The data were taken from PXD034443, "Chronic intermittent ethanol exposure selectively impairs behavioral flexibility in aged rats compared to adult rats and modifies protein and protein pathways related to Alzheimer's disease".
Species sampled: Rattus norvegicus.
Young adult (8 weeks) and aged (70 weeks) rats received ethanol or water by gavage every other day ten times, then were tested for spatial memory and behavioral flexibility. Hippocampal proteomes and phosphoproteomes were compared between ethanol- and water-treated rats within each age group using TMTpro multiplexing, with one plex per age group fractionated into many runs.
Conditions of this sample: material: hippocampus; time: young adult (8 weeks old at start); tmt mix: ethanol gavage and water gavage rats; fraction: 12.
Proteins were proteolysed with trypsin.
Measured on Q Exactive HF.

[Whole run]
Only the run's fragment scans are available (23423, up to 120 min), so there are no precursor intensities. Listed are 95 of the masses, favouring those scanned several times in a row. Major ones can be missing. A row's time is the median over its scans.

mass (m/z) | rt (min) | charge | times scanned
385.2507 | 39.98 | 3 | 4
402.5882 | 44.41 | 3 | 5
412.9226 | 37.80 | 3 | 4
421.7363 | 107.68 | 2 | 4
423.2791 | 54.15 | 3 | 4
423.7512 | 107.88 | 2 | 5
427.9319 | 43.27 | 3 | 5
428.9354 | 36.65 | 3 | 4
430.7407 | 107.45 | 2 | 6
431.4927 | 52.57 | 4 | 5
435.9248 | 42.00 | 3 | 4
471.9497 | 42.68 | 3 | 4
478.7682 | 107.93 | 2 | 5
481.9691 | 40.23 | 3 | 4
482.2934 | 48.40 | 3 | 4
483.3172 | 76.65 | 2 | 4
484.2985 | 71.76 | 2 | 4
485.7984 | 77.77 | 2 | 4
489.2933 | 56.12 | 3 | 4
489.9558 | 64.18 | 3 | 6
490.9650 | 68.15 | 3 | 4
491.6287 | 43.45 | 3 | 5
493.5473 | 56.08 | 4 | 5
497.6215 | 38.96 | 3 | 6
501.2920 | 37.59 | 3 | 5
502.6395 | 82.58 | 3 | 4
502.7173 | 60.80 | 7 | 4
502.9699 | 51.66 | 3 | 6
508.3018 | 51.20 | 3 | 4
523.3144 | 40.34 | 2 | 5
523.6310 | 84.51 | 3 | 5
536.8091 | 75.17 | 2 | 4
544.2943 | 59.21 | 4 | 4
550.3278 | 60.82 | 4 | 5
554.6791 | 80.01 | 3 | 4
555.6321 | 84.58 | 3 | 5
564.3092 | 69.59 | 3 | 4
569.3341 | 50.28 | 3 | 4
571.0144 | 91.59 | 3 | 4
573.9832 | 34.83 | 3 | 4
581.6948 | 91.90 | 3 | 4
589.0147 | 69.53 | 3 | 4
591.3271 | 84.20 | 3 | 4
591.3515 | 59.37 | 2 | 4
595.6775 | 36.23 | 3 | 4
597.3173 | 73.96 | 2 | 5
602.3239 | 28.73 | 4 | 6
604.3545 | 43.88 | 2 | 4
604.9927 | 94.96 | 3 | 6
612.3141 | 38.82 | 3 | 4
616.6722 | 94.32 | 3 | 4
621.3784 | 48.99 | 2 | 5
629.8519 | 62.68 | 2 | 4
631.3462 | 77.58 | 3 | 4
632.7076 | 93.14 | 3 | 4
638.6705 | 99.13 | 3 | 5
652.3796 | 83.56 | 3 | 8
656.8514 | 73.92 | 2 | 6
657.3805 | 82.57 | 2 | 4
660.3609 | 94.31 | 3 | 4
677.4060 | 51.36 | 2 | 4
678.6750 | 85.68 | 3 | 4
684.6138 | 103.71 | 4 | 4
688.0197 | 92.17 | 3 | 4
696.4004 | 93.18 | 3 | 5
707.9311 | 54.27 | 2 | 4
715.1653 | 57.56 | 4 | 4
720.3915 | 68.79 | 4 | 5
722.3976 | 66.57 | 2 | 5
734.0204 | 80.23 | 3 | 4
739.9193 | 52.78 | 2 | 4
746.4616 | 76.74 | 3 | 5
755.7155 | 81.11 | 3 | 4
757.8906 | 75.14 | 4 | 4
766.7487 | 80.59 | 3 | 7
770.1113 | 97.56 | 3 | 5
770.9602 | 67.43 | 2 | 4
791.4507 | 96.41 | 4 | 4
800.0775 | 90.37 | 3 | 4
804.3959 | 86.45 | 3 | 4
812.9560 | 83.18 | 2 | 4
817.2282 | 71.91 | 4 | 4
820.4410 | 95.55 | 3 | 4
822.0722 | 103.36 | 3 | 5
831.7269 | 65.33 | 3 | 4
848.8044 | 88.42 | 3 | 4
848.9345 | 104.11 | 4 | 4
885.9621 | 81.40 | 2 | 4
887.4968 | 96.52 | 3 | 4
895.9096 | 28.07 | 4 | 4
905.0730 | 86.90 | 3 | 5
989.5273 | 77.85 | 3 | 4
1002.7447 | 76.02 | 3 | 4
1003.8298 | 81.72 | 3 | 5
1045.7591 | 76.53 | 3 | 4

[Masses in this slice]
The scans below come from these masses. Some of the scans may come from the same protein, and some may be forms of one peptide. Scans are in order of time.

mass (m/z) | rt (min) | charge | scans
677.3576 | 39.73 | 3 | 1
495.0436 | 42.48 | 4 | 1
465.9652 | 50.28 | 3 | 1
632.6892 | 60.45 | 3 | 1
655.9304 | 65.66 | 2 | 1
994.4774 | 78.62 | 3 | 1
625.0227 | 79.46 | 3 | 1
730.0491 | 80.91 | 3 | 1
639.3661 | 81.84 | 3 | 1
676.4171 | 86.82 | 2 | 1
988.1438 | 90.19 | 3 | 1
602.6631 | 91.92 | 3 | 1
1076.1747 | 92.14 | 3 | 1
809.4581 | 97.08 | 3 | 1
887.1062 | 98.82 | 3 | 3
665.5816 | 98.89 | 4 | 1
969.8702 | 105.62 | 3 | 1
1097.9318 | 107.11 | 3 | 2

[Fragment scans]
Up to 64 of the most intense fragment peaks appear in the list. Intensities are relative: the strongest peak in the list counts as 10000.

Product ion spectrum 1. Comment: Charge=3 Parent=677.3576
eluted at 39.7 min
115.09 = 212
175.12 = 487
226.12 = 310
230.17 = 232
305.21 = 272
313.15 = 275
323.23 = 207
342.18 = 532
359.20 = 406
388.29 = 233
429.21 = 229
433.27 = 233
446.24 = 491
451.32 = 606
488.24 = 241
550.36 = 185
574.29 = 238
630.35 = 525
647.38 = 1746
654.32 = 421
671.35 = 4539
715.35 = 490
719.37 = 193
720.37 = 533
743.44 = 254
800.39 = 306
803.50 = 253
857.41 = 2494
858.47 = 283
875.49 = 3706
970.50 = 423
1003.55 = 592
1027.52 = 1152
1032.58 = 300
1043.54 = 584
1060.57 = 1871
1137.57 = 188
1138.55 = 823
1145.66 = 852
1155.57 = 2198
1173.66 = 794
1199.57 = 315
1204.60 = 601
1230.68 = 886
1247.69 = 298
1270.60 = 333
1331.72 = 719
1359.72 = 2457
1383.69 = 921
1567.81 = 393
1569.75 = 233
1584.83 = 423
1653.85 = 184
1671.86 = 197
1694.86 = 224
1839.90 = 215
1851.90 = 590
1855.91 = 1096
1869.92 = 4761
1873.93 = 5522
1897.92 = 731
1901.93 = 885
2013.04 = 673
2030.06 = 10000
Annotation: y_1 175.12 | PQ internal 226.12 | tag ion 305.21 | PQS internal 313.15 | y_3-NH3 342.18 | y_3 359.20 | y_8++ 429.21 | y_4 446.24 | y_5 574.29 | b_3-NH3 630.35 | b_3 647.38 | y_6-NH3 654.32 | y_6 671.35 | b_11-NH3++ 720.37 | b_4-NH3 743.44 | y_7 800.39 | y_8 857.41 | b_5-NH3 858.47 | b_5 875.49 | y_9 970.50 | b_6 1003.55 | y_10 1027.52 | a_7 1032.58 | b_7-NH3 1043.54 | b_7 1060.57 | y_11-H2O 1137.57 | y_11-NH3 1138.55 | a_8 1145.66 | y_11 1155.57 | b_8 1173.66 | b_9 1230.68 | y_12 1270.60 | a_10 1331.72 | b_10 1359.72 | y_13 1383.69 | b_12-NH3 1567.81 | y_15 1569.75 | b_12 1584.83 | b_13-H2O 1653.85 | b_13 1671.86 | p 2030.06
Possible peptides:
* [TMTpro]-RADLN[Deamidated]QGIGEPQSPSR - very high
From: EF-hand domain-containing protein D2 (Efhd2, Q4FZY0)

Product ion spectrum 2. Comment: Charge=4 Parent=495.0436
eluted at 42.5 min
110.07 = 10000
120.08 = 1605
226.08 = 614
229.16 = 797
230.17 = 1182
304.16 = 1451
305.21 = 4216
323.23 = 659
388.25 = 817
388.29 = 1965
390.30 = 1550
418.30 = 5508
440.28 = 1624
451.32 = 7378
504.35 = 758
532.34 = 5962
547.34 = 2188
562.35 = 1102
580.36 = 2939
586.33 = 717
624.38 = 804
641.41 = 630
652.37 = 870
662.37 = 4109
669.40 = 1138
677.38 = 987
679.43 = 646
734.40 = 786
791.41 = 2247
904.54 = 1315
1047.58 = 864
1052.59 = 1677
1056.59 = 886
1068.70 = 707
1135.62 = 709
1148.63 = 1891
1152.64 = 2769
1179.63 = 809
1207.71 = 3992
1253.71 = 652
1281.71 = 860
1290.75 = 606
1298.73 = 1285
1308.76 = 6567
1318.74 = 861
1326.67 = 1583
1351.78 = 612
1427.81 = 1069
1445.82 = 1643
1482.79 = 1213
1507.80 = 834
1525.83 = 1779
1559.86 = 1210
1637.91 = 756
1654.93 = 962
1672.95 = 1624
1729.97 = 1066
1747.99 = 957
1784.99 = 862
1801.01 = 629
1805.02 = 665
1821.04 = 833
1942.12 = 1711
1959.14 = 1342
Annotation: Imm-H 110.07 | Imm-F 120.08 | tag ion 305.21 | a_1 390.30 | b_1 418.30 | y_1 451.32 | a_2 504.35 | b_2 532.34 | y_2-H2O 562.35 | y_2 580.36 | a_3 641.41 | b_3-NH3 652.37 | b_3 669.40 | y_3 679.43 | y_5 904.54 | b_6-NH3 1056.59 | y_7 1207.71 | b_8-NH3 1281.71 | y_8-H2O 1290.75 | b_8 1298.73 | y_8 1308.76 | y_9-H2O 1427.81 | y_9 1445.82 | y_10 1559.86
Possible peptides:
* [TMTpro]-INHTFRPQVEK[TMTpro] - very high
From: Biorientation of chromosomes in cell division 1-like 1 (Bod1l1, M0RC54)

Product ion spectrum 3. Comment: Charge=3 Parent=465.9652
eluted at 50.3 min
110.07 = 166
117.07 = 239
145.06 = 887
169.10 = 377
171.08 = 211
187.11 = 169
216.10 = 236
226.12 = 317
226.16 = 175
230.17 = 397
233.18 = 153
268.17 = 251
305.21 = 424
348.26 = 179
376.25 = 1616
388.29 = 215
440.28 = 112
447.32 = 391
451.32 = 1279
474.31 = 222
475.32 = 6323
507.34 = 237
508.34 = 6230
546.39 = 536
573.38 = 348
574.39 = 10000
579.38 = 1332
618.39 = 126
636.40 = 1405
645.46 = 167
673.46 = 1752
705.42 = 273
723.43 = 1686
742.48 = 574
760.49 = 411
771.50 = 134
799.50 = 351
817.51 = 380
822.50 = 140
Annotation: SG-CO internal 117.07 | SG internal 145.06 | VS-H2O internal 169.10 | VS internal 187.11 | SGA internal 216.10 | y_1++ 226.16 | tag ion 305.21 | a_1 348.26 | b_1 376.25 | a_2 447.32 | y_1 451.32 | b_2 475.32 | y_2 508.34 | a_3 546.39 | b_3 574.39 | y_3 579.38 | y_4-H2O 618.39 | y_4 636.40 | a_4 645.46 | b_4 673.46 | y_5-H2O 705.42 | y_5 723.43 | b_5-H2O 742.48 | b_5 760.49 | b_6-H2O 799.50 | b_6 817.51 | y_6 822.50
Possible peptides:
* [TMTpro]-AVVVSGAGK[TMTpro] - very high
From: Delta(3,5)-Delta(2,4)-dienoyl-CoA isomerase, mitochondrial (Ech1, Q62651)

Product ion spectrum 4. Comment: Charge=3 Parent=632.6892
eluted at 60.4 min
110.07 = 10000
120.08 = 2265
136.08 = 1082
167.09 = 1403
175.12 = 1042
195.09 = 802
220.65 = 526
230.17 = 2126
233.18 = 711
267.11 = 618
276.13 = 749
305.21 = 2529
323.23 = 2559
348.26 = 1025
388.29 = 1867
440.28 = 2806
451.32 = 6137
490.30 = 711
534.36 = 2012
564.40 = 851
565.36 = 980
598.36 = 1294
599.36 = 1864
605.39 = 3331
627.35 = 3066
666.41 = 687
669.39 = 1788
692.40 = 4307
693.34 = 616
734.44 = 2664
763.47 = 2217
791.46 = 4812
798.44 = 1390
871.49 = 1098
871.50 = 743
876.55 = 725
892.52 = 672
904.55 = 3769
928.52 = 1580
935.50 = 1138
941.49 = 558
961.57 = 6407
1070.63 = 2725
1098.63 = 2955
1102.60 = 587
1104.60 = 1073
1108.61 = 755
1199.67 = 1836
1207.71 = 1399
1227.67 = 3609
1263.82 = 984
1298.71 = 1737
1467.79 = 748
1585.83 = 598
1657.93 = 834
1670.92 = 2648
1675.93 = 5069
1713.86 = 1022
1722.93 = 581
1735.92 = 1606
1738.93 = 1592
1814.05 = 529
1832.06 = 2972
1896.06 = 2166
Annotation: Imm-H 110.07 | Imm-Y 136.08 | GH-CO internal 167.09 | GH internal 195.09 | HE internal 267.11 | tag ion 305.21 | y_1 451.32 | y_2-CH4SO 534.36 | y_2 598.36 | y_3-CH4SO 605.39 | y_3 669.39 | b_3 692.40 | y_4-CH4SO 734.44 | a_4 763.47 | b_4 791.46 | y_4 798.44 | y_5-CH4SO 871.50 | a_5 876.55 | b_5 904.55 | y_6-CH4SO 928.52 | y_5 935.50 | b_6 961.57 | a_7 1070.63 | b_7 1098.63 | a_8 1199.67 | b_8 1227.67 | b_9 1298.71 | p 1896.06
Possible peptides:
* [TMTpro]-Q[Ammonia-loss]LYVLGHEAM[Oxidation]K[TMTpro] - moderate
From: Ubiquitin-like modifier-activating enzyme 1 (Uba1, Q5U300), if the peptide is right

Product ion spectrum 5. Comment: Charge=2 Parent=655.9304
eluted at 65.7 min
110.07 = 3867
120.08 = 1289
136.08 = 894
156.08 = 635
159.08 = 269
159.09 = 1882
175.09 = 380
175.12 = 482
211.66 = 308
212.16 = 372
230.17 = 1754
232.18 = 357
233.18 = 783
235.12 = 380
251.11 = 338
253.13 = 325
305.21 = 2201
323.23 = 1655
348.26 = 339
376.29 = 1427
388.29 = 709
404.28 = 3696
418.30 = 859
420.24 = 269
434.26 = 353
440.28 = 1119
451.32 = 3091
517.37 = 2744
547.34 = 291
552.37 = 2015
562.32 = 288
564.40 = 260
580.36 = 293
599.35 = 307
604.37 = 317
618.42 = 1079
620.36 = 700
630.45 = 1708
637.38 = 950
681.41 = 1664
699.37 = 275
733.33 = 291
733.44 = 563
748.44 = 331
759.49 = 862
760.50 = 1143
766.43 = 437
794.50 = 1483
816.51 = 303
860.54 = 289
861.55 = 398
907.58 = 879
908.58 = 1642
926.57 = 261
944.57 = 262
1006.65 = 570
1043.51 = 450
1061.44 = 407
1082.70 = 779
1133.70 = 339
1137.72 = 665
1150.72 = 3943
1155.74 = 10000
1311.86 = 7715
Annotation: -
Possible peptides: not identified

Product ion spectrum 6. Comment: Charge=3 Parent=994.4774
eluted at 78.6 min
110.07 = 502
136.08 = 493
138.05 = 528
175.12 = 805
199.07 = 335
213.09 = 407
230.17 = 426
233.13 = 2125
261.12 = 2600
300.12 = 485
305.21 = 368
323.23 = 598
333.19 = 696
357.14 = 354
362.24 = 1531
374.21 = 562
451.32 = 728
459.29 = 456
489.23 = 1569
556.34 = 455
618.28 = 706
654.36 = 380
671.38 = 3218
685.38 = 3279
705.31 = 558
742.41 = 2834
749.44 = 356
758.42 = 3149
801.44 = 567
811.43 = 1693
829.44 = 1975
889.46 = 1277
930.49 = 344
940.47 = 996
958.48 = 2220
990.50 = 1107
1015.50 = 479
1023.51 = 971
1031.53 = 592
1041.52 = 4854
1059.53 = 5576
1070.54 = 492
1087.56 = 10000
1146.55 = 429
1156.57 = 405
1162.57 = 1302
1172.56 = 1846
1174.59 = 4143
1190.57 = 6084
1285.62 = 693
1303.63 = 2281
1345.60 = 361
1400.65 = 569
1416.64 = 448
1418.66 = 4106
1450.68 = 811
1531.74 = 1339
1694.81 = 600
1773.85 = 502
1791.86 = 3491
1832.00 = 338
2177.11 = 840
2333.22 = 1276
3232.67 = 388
Annotation: Imm-Y 136.08 | y_1 175.12 | PY-CO internal 233.13 | PY internal 261.12 | tag ion 305.21 | y_3 333.19 | b_1 362.24 | PYI internal 374.21 | b_2 459.29 | PYID internal 489.23 | b_3 556.34 | PYIDE internal 618.28 | y_6-NH3 654.36 | y_6 671.38 | b_4 685.38 | PYIDES internal 705.31 | b_5 742.41 | y_7 758.42 | a_6 801.44 | b_6-H2O 811.43 | b_6 829.44 | y_8 889.46 | a_7 930.49 | b_7-H2O 940.47 | b_7 958.48 | y_9 990.50 | a_8 1031.53 | b_8-H2O 1041.52 | b_8 1059.53 | y_10-NH3 1070.54 | y_10 1087.56 | y_11-H2O 1156.57 | a_9 1162.57 | b_9-H2O 1172.56 | y_11 1174.59 | b_9 1190.57 | y_12-H2O 1285.62 | y_12 1303.63 | y_13-H2O 1400.65 | y_13 1418.66 | b_11 1450.68 | y_14 1531.74 | y_15 1694.81 | y_16-H2O 1773.85 | y_16 1791.86
Possible peptides:
* [TMTpro]-GPPEGSETMPYIDESPTMSPQLSAR - very high
From: Active breakpoint cluster region-related protein (Abr, A0A0G2JTR4)

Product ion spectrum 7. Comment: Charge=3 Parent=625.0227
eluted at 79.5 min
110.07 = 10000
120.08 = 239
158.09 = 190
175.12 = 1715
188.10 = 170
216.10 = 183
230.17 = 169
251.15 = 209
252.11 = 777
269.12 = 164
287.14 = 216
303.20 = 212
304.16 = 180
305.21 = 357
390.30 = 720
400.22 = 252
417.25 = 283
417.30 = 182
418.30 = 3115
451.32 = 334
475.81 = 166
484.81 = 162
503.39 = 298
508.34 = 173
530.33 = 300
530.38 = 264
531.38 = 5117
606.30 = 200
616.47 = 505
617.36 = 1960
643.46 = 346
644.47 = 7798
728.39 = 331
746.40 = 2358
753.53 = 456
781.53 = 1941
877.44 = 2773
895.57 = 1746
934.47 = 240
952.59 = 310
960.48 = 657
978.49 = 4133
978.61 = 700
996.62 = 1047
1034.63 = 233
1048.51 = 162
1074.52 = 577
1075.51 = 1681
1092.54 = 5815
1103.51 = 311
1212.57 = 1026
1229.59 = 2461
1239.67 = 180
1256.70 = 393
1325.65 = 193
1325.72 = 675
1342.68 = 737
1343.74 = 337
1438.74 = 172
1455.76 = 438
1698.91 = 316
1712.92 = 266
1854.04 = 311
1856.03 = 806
Annotation: Imm-H 110.07 | y_1-NH3 158.09 | y_1 175.12 | NT-CO internal 188.10 | NT internal 216.10 | LH internal 251.15 | HN internal 252.11 | y_2-NH3 287.14 | y_2 304.16 | tag ion 305.21 | a_1 390.30 | y_3-NH3 400.22 | y_3 417.25 | b_1 418.30 | a_2 503.39 | y_4 530.33 | b_2 531.38 | y_10-H2O++ 606.30 | a_3 616.47 | y_5 617.36 | b_3 644.47 | y_6 746.40 | a_4 753.53 | b_4 781.53 | y_7 877.44 | b_5 895.57 | y_8-H2O 960.48 | y_8 978.49 | b_6-H2O 978.61 | b_6 996.62 | y_9-H2O 1074.52 | y_9-NH3 1075.51 | y_9 1092.54 | y_10-NH3 1212.57 | y_10 1229.59 | b_8-NH3 1239.67 | b_8 1256.70 | y_11-NH3 1325.65 | b_9-H2O 1325.72 | y_11 1342.68 | b_9 1343.74 | y_12-NH3 1438.74 | y_12 1455.76
Possible peptides:
* [TMTpro]-IILHNTMESLLER - very high
From: Synaptobrevin homolog YKT6 (Ykt6, Q5EGY4)

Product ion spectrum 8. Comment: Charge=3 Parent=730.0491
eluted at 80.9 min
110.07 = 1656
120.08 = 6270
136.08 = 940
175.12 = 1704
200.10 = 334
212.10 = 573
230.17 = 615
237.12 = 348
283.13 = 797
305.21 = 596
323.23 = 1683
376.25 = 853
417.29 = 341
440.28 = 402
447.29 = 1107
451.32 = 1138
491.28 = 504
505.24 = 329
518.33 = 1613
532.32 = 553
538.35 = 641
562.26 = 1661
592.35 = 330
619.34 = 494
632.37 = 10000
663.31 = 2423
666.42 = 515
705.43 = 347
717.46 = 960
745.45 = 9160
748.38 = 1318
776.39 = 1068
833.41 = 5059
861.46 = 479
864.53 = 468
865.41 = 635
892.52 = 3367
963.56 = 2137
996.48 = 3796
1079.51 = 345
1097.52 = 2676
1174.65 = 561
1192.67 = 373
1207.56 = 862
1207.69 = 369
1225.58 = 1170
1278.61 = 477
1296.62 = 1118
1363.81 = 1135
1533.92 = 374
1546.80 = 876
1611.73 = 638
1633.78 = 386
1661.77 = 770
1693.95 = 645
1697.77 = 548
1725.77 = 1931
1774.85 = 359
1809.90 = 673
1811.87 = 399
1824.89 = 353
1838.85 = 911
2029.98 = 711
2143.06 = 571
Annotation: Imm-F 120.08 | Imm-Y 136.08 | y_1 175.12 | AQ internal 200.10 | tag ion 305.21 | b_1 376.25 | b_2 447.29 | y_4 505.24 | b_3 518.33 | y_5 562.26 | b_4 632.37 | y_6 663.31 | a_5 717.46 | b_5 745.45 | y_7 776.39 | y_8 833.41 | a_6 864.53 | b_6 892.52 | b_7 963.56 | y_9 996.48 | y_10-H2O 1079.51 | y_10 1097.52 | b_9-H2O 1174.65 | b_9 1192.67 | y_11-H2O 1207.56 | y_11 1225.58 | y_12-H2O 1278.61 | y_12 1296.62
Possible peptides:
* [TMTpro]-AAANLFAQTYGLTGSQDR - very high
From: Ubiquitin-like modifier-activating enzyme 1 (Uba1, Q5U300)

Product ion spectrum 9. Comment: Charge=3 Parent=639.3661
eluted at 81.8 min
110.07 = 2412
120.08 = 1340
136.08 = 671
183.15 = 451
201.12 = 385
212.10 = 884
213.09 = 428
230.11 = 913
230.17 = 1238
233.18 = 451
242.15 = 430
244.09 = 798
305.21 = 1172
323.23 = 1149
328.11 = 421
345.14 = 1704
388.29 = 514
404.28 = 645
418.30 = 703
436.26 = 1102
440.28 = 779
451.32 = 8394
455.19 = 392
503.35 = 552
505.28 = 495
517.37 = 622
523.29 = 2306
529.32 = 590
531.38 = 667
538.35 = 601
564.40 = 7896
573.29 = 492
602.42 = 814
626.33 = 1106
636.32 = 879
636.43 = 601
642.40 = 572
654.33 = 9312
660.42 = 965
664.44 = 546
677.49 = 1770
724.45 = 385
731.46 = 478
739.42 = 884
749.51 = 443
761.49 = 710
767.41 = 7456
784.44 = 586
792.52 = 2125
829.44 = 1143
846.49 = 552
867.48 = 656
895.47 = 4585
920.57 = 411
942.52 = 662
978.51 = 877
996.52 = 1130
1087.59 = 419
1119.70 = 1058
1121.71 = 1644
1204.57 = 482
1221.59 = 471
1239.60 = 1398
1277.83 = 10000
Annotation: QT-H2O internal 212.10 | QT internal 230.11 | LQ internal 242.15 | QD internal 244.09 | tag ion 305.21 | TQD internal 345.14 | b_1 436.26 | y_1 451.32 | b_2-H2O 505.28 | b_2 523.29 | y_2 564.40 | a_3 626.33 | b_3-H2O 636.32 | b_3 654.33 | y_3 677.49 | a_4 739.42 | b_4 767.41 | y_4 792.52 | a_5 867.48 | b_5 895.47 | y_5 920.57 | b_6-H2O 978.51 | b_6 996.52 | b_8-H2O 1221.59 | b_8 1239.60
Possible peptides:
* [TMTpro]-MSMLQTQDIIK[TMTpro] - very high
From: Delta(3,5)-Delta(2,4)-dienoyl-CoA isomerase, mitochondrial (Ech1, Q62651)

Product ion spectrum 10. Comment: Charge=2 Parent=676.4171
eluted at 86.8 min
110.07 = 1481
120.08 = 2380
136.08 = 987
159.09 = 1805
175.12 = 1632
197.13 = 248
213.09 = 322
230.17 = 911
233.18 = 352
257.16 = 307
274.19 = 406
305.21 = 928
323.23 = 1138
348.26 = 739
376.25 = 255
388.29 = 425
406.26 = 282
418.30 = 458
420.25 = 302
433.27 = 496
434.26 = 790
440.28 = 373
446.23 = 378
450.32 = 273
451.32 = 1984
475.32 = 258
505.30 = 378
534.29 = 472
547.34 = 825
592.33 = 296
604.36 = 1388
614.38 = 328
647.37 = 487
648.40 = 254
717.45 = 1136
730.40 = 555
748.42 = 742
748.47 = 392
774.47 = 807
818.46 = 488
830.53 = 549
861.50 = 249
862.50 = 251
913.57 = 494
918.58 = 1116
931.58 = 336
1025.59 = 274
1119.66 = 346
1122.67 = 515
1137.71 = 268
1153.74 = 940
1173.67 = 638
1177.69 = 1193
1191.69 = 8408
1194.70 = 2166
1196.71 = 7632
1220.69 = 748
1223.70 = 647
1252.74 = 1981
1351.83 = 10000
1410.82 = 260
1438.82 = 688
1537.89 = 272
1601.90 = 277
Annotation: Imm-F 120.08 | y_1 175.12 | y_2-NH3 257.16 | y_2 274.19 | tag ion 305.21 | a_1 406.26 | b_1 434.26 | b_2 505.30 | b_3 604.36 | b_4 717.45 | y_6 748.47 | b_5 830.53 | b_6-H2O 913.57 | y_8 918.58 | b_6 931.58 | p 1351.83
Possible peptides:
* [TMTpro]-EAVILTFVR - very high
From: DNA-binding protein SMUBP-2 (Ighmbp2, Q9EQN5)

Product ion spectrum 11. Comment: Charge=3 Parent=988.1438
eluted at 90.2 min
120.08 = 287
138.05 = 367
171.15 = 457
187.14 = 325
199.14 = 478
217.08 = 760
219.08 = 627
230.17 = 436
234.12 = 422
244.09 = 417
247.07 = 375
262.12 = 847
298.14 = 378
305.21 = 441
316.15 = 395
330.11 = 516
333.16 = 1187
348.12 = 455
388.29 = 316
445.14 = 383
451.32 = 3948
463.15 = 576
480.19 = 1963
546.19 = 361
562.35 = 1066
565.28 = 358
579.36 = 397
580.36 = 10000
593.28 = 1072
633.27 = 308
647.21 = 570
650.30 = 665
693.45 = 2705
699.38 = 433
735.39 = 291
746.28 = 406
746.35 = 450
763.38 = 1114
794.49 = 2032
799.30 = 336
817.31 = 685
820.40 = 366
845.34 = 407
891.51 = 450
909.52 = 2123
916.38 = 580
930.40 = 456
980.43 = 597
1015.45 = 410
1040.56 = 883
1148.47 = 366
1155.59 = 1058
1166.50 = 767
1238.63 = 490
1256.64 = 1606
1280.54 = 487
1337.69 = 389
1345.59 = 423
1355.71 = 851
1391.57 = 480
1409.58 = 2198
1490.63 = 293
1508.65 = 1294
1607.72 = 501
Annotation: Imm-F 120.08 | VV-CO internal 171.15 | VV internal 199.14 | TD internal 217.08 | AM[Oxidation] internal 219.08 | a_2 234.12 | GEG internal 244.09 | DM internal 247.07 | b_2 262.12 | VTD-H2O internal 298.14 | tag ion 305.21 | VTD internal 316.15 | TDM-H2O internal 330.11 | b_3 333.16 | TDM internal 348.12 | y_1 451.32 | TDMD internal 463.15 | b_4 480.19 | y_2-H2O 562.35 | a_5 565.28 | y_2 580.36 | b_5 593.28 | b_6-NH3 633.27 | b_6 650.30 | y_3 693.45 | b_7-CH4SO 699.38 | a_7 735.39 | b_7-NH3 746.35 | b_7 763.38 | y_4 794.49 | b_8 820.40 | y_5-H2O 891.51 | y_5 909.52 | b_9 980.43 | y_6 1040.56 | y_7 1155.59 | b_11 1166.50 | y_8-H2O 1238.63 | y_8 1256.64 | b_13 1280.54 | y_9-H2O 1337.69 | b_14-CH4SO 1345.59 | y_9 1355.71 | b_14-H2O 1391.57 | b_14 1409.58 | b_15-H2O 1490.63 | b_15 1508.65 | b_16 1607.72
Possible peptides:
* NFAM[Oxidation]IGLGC[Carbamidomethyl]GEGGEVVVTDMDTIEK[TMTpro] - very high
From: Ubiquitin-like modifier-activating enzyme 1 (Uba1, Q5U300)

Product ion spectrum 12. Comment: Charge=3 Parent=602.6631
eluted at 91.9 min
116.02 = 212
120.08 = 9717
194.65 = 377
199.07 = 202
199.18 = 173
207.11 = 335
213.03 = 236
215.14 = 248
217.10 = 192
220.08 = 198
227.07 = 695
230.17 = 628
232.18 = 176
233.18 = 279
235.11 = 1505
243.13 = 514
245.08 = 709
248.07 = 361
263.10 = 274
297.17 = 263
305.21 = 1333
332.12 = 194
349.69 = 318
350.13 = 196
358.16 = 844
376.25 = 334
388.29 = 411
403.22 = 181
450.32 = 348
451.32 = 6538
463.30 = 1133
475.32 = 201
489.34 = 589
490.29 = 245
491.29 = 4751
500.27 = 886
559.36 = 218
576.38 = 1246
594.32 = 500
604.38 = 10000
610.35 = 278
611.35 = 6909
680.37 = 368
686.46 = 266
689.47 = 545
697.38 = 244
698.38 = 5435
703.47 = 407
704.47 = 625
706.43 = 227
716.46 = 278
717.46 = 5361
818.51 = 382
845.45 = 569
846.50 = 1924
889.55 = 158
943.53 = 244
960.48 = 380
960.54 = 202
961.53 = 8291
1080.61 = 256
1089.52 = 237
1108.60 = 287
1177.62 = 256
Annotation: Imm-F 120.08 | FS-CO internal 207.11 | LE-CO internal 215.14 | FS-H2O internal 217.10 | SC[Carbamidomethyl]-CO internal 220.08 | ED-H2O internal 227.07 | FS internal 235.11 | LE internal 243.13 | ED internal 245.08 | SC[Carbamidomethyl] internal 248.07 | DF internal 263.10 | tag ion 305.21 | DFS-H2O internal 332.12 | y_3++ 349.69 | DFS internal 350.13 | LED internal 358.16 | y_1 451.32 | a_1 463.30 | b_1 491.29 | a_2 576.38 | y_2-NH3 594.32 | b_2 604.38 | y_2 611.35 | y_3-H2O 680.37 | a_3 689.47 | y_3 698.38 | b_3 717.46 | a_4 818.51 | y_4 845.45 | b_4 846.50 | b_5-H2O 943.53 | y_5 960.48 | b_5 961.53 | a_6 1080.61 | y_6 1089.52 | b_6 1108.60 | b_7-H2O 1177.62
Possible peptides:
* [TMTpro]-WLLEDFSC[Carbamidomethyl]K[TMTpro] - very high
From: Prosaposin receptor GPR37 (Gpr37, Q9QYC6)

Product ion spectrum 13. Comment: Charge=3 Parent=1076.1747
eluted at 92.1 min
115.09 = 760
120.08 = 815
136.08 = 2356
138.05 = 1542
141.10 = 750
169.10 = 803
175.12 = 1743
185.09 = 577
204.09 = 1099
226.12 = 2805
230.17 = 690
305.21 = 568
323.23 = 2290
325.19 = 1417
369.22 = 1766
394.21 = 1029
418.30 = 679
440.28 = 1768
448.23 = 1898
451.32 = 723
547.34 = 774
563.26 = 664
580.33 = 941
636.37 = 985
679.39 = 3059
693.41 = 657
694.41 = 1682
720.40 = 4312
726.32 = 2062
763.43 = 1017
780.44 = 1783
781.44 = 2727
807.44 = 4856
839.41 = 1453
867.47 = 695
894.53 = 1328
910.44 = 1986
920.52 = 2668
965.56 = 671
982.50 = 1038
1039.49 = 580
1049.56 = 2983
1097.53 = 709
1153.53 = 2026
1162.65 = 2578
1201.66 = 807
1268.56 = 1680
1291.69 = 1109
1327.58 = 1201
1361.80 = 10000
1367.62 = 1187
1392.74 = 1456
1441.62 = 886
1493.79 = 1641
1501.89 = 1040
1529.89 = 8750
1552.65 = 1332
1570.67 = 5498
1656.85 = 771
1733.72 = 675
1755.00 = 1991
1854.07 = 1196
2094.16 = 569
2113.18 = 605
Annotation: Imm-F 120.08 | Imm-Y 136.08 | y_1 175.12 | SP internal 185.09 | tag ion 305.21 | b_3 580.33 | b_4 679.39 | y_6 720.40 | b_5 780.44 | y_7 807.44 | b_6 867.47 | y_8 920.52 | b_7 982.50 | y_9 1049.56 | b_8 1097.53 | y_10 1162.65 | y_11 1291.69 | b_10 1327.58 | y_12 1392.74 | b_11 1441.62 | y_13 1493.79 | b_12-H2O 1552.65 | b_12 1570.67 | y_14 1656.85 | b_13 1733.72
Possible peptides:
* [TMTpro]-SSTVTSDDN[Deamidated]DNEYTTELELSPFSTIR - high
From: Prosaposin receptor GPR37 (Gpr37, Q9QYC6)

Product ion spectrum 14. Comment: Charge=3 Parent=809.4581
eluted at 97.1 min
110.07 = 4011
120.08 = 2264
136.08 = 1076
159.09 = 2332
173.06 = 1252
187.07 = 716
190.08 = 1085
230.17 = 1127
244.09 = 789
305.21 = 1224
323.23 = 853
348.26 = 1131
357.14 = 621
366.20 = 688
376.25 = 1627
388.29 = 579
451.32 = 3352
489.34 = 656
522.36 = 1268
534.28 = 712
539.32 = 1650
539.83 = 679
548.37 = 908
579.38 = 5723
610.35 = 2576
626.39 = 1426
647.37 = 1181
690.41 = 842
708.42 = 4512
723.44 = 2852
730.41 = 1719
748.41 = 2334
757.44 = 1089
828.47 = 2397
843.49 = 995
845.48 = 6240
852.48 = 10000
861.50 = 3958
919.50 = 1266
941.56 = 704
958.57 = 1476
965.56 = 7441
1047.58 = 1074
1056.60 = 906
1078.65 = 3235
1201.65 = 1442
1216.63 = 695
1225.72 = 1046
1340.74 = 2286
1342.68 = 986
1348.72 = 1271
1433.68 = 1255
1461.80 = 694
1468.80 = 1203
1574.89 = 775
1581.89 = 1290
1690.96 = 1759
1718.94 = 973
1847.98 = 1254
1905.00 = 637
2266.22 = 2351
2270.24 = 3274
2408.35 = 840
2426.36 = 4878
Annotation: Imm-H 110.07 | Imm-F 120.08 | Imm-Y 136.08 | EG internal 187.07 | DQ internal 244.09 | tag ion 305.21 | a_1 348.26 | b_1 376.25 | y_1 451.32 | y_2 522.36 | b_2 539.32 | y_3 579.38 | b_3 610.35 | y_4-H2O 690.41 | y_4 708.42 | b_4 723.44 | y_5 845.48 | b_5 852.48 | y_6 958.57 | b_6 965.56 | b_7 1078.65 | y_8 1201.65 | b_8 1225.72 | b_9 1340.74 | y_9 1348.72 | y_10 1461.80 | b_10 1468.80 | y_11 1574.89 | b_11 1581.89 | a_12 1690.96 | b_12 1718.94 | b_13 1847.98 | b_14 1905.00 | p 2426.36
Possible peptides:
* [TMTpro]-AYALELLFDQLHEGAK[TMTpro] - very high
From: Protein-L-isoaspartate(D-aspartate) O-methyltransferase (Pcmt1, P22062)

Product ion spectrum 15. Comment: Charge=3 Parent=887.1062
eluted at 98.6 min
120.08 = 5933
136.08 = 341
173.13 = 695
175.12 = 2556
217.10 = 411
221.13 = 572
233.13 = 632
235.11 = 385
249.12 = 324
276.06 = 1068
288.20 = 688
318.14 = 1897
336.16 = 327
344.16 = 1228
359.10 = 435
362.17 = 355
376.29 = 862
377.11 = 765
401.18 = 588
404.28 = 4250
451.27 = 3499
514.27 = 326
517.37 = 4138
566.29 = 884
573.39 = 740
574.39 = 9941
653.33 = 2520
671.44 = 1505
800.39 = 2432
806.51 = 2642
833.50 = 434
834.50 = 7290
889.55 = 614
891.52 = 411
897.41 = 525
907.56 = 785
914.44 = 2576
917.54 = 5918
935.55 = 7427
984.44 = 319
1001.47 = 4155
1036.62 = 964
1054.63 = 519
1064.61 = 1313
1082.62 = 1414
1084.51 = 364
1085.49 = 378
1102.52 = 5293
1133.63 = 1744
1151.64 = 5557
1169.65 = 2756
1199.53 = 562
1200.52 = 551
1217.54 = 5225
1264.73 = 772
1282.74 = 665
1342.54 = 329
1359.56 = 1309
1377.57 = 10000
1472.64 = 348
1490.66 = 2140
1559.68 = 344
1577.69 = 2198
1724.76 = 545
Annotation: Imm-F 120.08 | Imm-Y 136.08 | y_1 175.12 | FS-H2O internal 217.10 | TF-CO internal 221.13 | FS internal 235.11 | TF internal 249.12 | C[Carbamidomethyl]D internal 276.06 | y_2 288.20 | GPY internal 318.14 | TFS internal 336.16 | PYT-H2O internal 344.16 | C[Carbamidomethyl]DT-H2O internal 359.10 | PYT internal 362.17 | a_1 376.29 | C[Carbamidomethyl]DT internal 377.11 | b_1 404.28 | y_3 451.27 | b_2 517.37 | y_4 566.29 | b_3 574.39 | y_5 653.33 | b_4 671.44 | y_6 800.39 | a_5 806.51 | b_5 834.50 | y_7-NH3 897.41 | a_6 907.56 | y_7 914.44 | b_6-H2O 917.54 | b_6 935.55 | y_8-NH3 984.44 | y_8 1001.47 | a_7 1054.63 | b_7-H2O 1064.61 | b_7 1082.62 | y_9-H2O 1084.51 | y_9-NH3 1085.49 | y_9 1102.52 | b_8-H2O 1151.64 | b_8 1169.65 | y_10-H2O 1199.53 | y_10-NH3 1200.52 | y_10 1217.54 | b_9-H2O 1264.73 | b_9 1282.74 | y_11-H2O 1359.56 | y_11 1377.57 | y_12-H2O 1472.64 | y_12 1490.66 | y_13-H2O 1559.68 | y_13 1577.69 | y_14 1724.76
Possible peptides:
* [TMTpro]-VLGPYTFSIC[Carbamidomethyl]DTSNFSDYIR - very high
From: Ubiquitin-like modifier-activating enzyme 1 (Uba1, Q5U300)

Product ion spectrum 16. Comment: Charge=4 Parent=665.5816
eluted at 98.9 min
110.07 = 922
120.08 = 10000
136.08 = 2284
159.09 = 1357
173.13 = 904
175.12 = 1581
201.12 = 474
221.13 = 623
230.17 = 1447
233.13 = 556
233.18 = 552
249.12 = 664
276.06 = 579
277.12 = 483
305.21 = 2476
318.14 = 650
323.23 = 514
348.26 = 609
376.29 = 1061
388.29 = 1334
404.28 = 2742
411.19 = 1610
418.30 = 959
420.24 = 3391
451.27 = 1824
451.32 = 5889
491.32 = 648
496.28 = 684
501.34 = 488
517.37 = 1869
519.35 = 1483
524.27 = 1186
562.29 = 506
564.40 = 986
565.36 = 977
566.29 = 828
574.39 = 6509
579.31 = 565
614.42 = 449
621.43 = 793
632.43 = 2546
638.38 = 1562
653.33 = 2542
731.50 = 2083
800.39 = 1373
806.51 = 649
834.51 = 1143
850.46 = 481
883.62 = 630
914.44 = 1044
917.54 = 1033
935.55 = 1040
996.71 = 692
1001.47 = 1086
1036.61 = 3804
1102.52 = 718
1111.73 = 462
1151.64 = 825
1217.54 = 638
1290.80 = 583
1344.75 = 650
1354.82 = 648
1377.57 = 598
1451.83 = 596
Same neutral mass as scan 15, in a different charge state and at about the same time. Recurring here: that scan's y_4, y_5, y_6, y_7, y_8, y_9, y_10 and y_11.
Annotation: Imm-F 120.08 | Imm-Y 136.08 | SI-CO internal 173.13 | y_1 175.12 | SI internal 201.12 | TF-CO internal 221.13 | TF internal 249.12 | C[Carbamidomethyl]D internal 276.06 | tag ion 305.21 | GPY internal 318.14 | a_1 376.29 | b_1 404.28 | y_3 451.27 | b_2 517.37 | y_4 566.29 | b_3 574.39 | y_5 653.33 | y_6 800.39 | a_5 806.51 | b_5 834.51 | y_7 914.44 | b_6-H2O 917.54 | b_6 935.55 | y_8 1001.47 | y_9 1102.52 | b_8-H2O 1151.64 | y_10 1217.54 | y_11 1377.57
Possible peptides:
* [TMTpro]-VLGPYTFSIC[Carbamidomethyl]DTSNFSDYIR - very high
From: Ubiquitin-like modifier-activating enzyme 1 (Uba1, Q5U300)

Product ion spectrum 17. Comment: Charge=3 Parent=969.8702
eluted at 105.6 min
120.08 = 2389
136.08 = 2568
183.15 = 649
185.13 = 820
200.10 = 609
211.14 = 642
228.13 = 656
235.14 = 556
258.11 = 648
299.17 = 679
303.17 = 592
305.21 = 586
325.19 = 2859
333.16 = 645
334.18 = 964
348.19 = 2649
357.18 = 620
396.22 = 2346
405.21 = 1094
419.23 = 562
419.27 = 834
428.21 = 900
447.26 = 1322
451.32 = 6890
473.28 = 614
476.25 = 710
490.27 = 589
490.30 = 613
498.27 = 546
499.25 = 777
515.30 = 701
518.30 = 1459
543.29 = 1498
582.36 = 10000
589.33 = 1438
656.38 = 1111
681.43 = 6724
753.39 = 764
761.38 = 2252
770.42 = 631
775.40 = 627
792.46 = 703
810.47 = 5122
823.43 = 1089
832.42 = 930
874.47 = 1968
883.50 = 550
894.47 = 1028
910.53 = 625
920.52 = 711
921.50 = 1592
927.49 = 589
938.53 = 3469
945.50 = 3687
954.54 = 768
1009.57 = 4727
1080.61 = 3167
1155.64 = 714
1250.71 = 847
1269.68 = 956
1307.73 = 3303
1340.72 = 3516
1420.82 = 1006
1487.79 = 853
Annotation: Imm-F 120.08 | Imm-Y 136.08 | PI-CO internal 183.15 | b_2 185.13 | AQ internal 200.10 | PI internal 211.14 | IN internal 228.13 | QE internal 258.11 | INA internal 299.17 | tag ion 305.21 | PIN internal 325.19 | NAF internal 333.16 | AYV internal 334.18 | b_3 348.19 | QEV internal 357.18 | APIN internal 396.22 | AYVA internal 405.21 | a_4 419.27 | AQEV internal 428.21 | b_4 447.26 | y_1 451.32 | a_5 490.30 | b_5 518.30 | PINAF internal 543.29 | y_2 582.36 | b_6 589.33 | PINAFI internal 656.38 | y_3 681.43 | b_8 761.38 | y_4-H2O 792.46 | y_4 810.47 | b_9 874.47 | y_5-H2O 920.52 | y_5-NH3 921.50 | b_10-H2O 927.49 | y_5 938.53 | b_10 945.50 | y_6 1009.57 | y_7 1080.61 | b_12 1155.64 | y_9 1250.71 | b_13 1269.68 | y_10 1307.73 | b_14 1340.72 | y_11 1420.82 | b_15 1487.79
Possible peptides:
* LAYVAAGDLAPINAFIGGLAAQEVMK[TMTpro] - very high
From: Ubiquitin-like modifier-activating enzyme 1 (Uba1, Q5U300)

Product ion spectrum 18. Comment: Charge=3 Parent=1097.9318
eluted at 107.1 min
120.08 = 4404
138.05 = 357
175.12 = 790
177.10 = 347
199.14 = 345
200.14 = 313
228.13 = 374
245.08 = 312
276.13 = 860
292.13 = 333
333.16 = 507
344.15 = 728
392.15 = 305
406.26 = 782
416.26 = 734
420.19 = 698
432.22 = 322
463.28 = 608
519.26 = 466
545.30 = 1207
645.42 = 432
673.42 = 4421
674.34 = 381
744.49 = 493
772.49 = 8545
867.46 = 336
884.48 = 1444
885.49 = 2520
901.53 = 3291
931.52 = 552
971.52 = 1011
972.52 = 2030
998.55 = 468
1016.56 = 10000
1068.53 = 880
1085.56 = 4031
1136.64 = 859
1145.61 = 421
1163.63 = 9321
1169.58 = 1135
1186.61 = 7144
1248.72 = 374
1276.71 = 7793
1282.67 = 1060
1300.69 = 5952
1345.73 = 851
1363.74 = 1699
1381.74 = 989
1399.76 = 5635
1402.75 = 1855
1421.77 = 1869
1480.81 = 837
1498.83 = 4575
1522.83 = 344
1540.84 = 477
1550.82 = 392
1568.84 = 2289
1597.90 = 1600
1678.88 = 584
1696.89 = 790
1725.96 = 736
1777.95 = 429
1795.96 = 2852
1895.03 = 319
Annotation: Imm-F 120.08 | y_1 175.12 | VV internal 199.14 | QV-CO internal 200.14 | QV internal 228.13 | ED internal 245.08 | FQ internal 276.13 | SGF internal 292.13 | GFQ internal 333.16 | VED internal 344.15 | EDF internal 392.15 | b_1 406.26 | y_3 416.26 | SGFQ internal 420.19 | GFQV internal 432.22 | b_2 463.28 | y_4 545.30 | a_4 645.42 | b_4 673.42 | y_5 674.34 | a_5 744.49 | b_5 772.49 | y_7-NH3 867.46 | y_7 884.48 | b_6 901.53 | y_8 971.52 | b_7-H2O 998.55 | b_7 1016.56 | y_9-NH3 1068.53 | y_9 1085.56 | b_8-H2O 1145.61 | b_8 1163.63 | y_10-NH3 1169.58 | y_10 1186.61 | a_9 1248.72 | b_9 1276.71 | y_11-NH3 1282.67 | b_10-H2O 1345.73 | b_10 1363.74 | y_12-NH3 1381.74 | b_11-H2O 1402.75 | y_13-NH3 1480.81
Possible peptides:
* [TMTpro]-TGPLVEDFLSGFQVVVLTNSPLEEQLR - very high
From: Ubiquitin-like modifier-activating enzyme 1 (Uba1, Q5U300)

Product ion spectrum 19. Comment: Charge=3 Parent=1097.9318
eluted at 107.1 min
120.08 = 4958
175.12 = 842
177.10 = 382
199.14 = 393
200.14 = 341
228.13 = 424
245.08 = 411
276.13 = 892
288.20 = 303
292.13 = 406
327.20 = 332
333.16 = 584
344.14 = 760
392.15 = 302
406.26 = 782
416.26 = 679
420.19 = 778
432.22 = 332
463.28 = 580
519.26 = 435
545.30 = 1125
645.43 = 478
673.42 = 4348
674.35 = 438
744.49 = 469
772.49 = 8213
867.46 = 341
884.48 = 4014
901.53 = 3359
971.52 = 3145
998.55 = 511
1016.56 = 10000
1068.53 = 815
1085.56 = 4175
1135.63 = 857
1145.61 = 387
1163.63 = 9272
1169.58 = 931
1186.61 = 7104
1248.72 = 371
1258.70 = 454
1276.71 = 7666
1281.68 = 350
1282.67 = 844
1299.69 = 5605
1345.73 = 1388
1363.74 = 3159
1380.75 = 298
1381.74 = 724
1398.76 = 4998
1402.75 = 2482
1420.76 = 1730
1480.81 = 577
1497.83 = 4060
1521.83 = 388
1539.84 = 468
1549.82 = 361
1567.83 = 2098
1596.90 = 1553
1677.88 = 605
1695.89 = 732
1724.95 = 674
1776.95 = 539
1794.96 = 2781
Same precursor as scan 18 and at about the same time. Recurring here: that scan's y_1, y_3, y_4, y_5, y_7, y_8, y_9 and y_10.
Annotation: Imm-F 120.08 | y_1 175.12 | VV internal 199.14 | QV-CO internal 200.14 | QV internal 228.13 | ED internal 245.08 | FQ internal 276.13 | y_2 288.20 | SGF internal 292.13 | QVV internal 327.20 | GFQ internal 333.16 | VED internal 344.14 | EDF internal 392.15 | b_1 406.26 | y_3 416.26 | SGFQ internal 420.19 | GFQV internal 432.22 | b_2 463.28 | y_4 545.30 | a_4 645.43 | b_4 673.42 | y_5 674.35 | a_5 744.49 | b_5 772.49 | y_7-NH3 867.46 | y_7 884.48 | b_6 901.53 | y_8 971.52 | b_7-H2O 998.55 | b_7 1016.56 | y_9-NH3 1068.53 | y_9 1085.56 | a_8 1135.63 | b_8-H2O 1145.61 | b_8 1163.63 | y_10-NH3 1169.58 | y_10 1186.61 | a_9 1248.72 | b_9-H2O 1258.70 | b_9 1276.71 | y_11-H2O 1281.68 | y_11-NH3 1282.67 | y_11 1299.69 | b_10-H2O 1345.73 | b_10 1363.74 | y_12-H2O 1380.75 | y_12-NH3 1381.74 | y_12 1398.76 | b_11-H2O 1402.75 | b_11 1420.76 | y_13-NH3 1480.81 | y_13 1497.83 | a_12 1539.84 | b_12-H2O 1549.82 | b_12 1567.83 | y_14 1596.90 | b_13-H2O 1677.88 | b_13 1695.89 | y_15 1724.95 | b_14-H2O 1776.95 | b_14 1794.96
Possible peptides:
* [TMTpro]-TGPLVEDFLSGFQVVVLTNSPLEEQLR - very high
From: Ubiquitin-like modifier-activating enzyme 1 (Uba1, Q5U300)

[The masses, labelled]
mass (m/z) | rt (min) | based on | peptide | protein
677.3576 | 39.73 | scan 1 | [TMTpro]-RADLN[Deamidated]QGIGEPQSPSR | Efhd2
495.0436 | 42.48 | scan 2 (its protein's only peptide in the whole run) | [TMTpro]-INHTFRPQVEK[TMTpro] | Bod1l1 (rests on one peptide)
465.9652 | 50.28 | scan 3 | [TMTpro]-AVVVSGAGK[TMTpro] | Ech1
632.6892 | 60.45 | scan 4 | [TMTpro]-Q[Ammonia-loss]LYVLGHEAM[Oxidation]K[TMTpro] (uncertain) | Uba1, if the peptide is right
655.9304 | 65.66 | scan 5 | unlabelled | -
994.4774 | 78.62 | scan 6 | [TMTpro]-GPPEGSETMPYIDESPTMSPQLSAR | Abr
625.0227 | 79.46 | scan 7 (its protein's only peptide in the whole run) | [TMTpro]-IILHNTMESLLER | Ykt6 (rests on one peptide)
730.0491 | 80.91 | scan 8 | [TMTpro]-AAANLFAQTYGLTGSQDR | Uba1
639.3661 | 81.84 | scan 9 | [TMTpro]-MSMLQTQDIIK[TMTpro] | Ech1
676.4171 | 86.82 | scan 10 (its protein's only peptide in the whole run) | [TMTpro]-EAVILTFVR | Ighmbp2 (rests on one peptide)
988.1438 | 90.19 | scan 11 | NFAM[Oxidation]IGLGC[Carbamidomethyl]GEGGEVVVTDMDTIEK[TMTpro] | Uba1
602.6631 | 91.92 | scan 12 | [TMTpro]-WLLEDFSC[Carbamidomethyl]K[TMTpro] | Gpr37
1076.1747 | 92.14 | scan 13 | [TMTpro]-SSTVTSDDN[Deamidated]DNEYTTELELSPFSTIR | Gpr37
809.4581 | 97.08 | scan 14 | [TMTpro]-AYALELLFDQLHEGAK[TMTpro] | Pcmt1
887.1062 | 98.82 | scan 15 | [TMTpro]-VLGPYTFSIC[Carbamidomethyl]DTSNFSDYIR | Uba1
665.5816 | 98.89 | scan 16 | [TMTpro]-VLGPYTFSIC[Carbamidomethyl]DTSNFSDYIR | Uba1
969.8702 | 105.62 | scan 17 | LAYVAAGDLAPINAFIGGLAAQEVMK[TMTpro] | Uba1
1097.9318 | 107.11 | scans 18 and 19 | [TMTpro]-TGPLVEDFLSGFQVVVLTNSPLEEQLR | Uba1

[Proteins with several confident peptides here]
- Scans 3 and 9: 2 peptides of Delta(3,5)-Delta(2,4)-dienoyl-CoA isomerase, mitochondrial (Ech1, Q62651). These scans cover residues 103-111 and 298-308 of its 327 residues.
- Scans 8, 11, 15, 16, 17, 18 and 19: 5 peptides of Ubiquitin-like modifier-activating enzyme 1 (Uba1, Q5U300). These scans cover residues 148-174, 269-288, 386-411, 486-510 and 767-784 of its 1058 residues. Scan 4 may belong here too.
- Scans 12 and 13: 2 peptides of Prosaposin receptor GPR37 (Gpr37, Q9QYC6). These scans cover residues 317-325 and 565-590 of its 603 residues.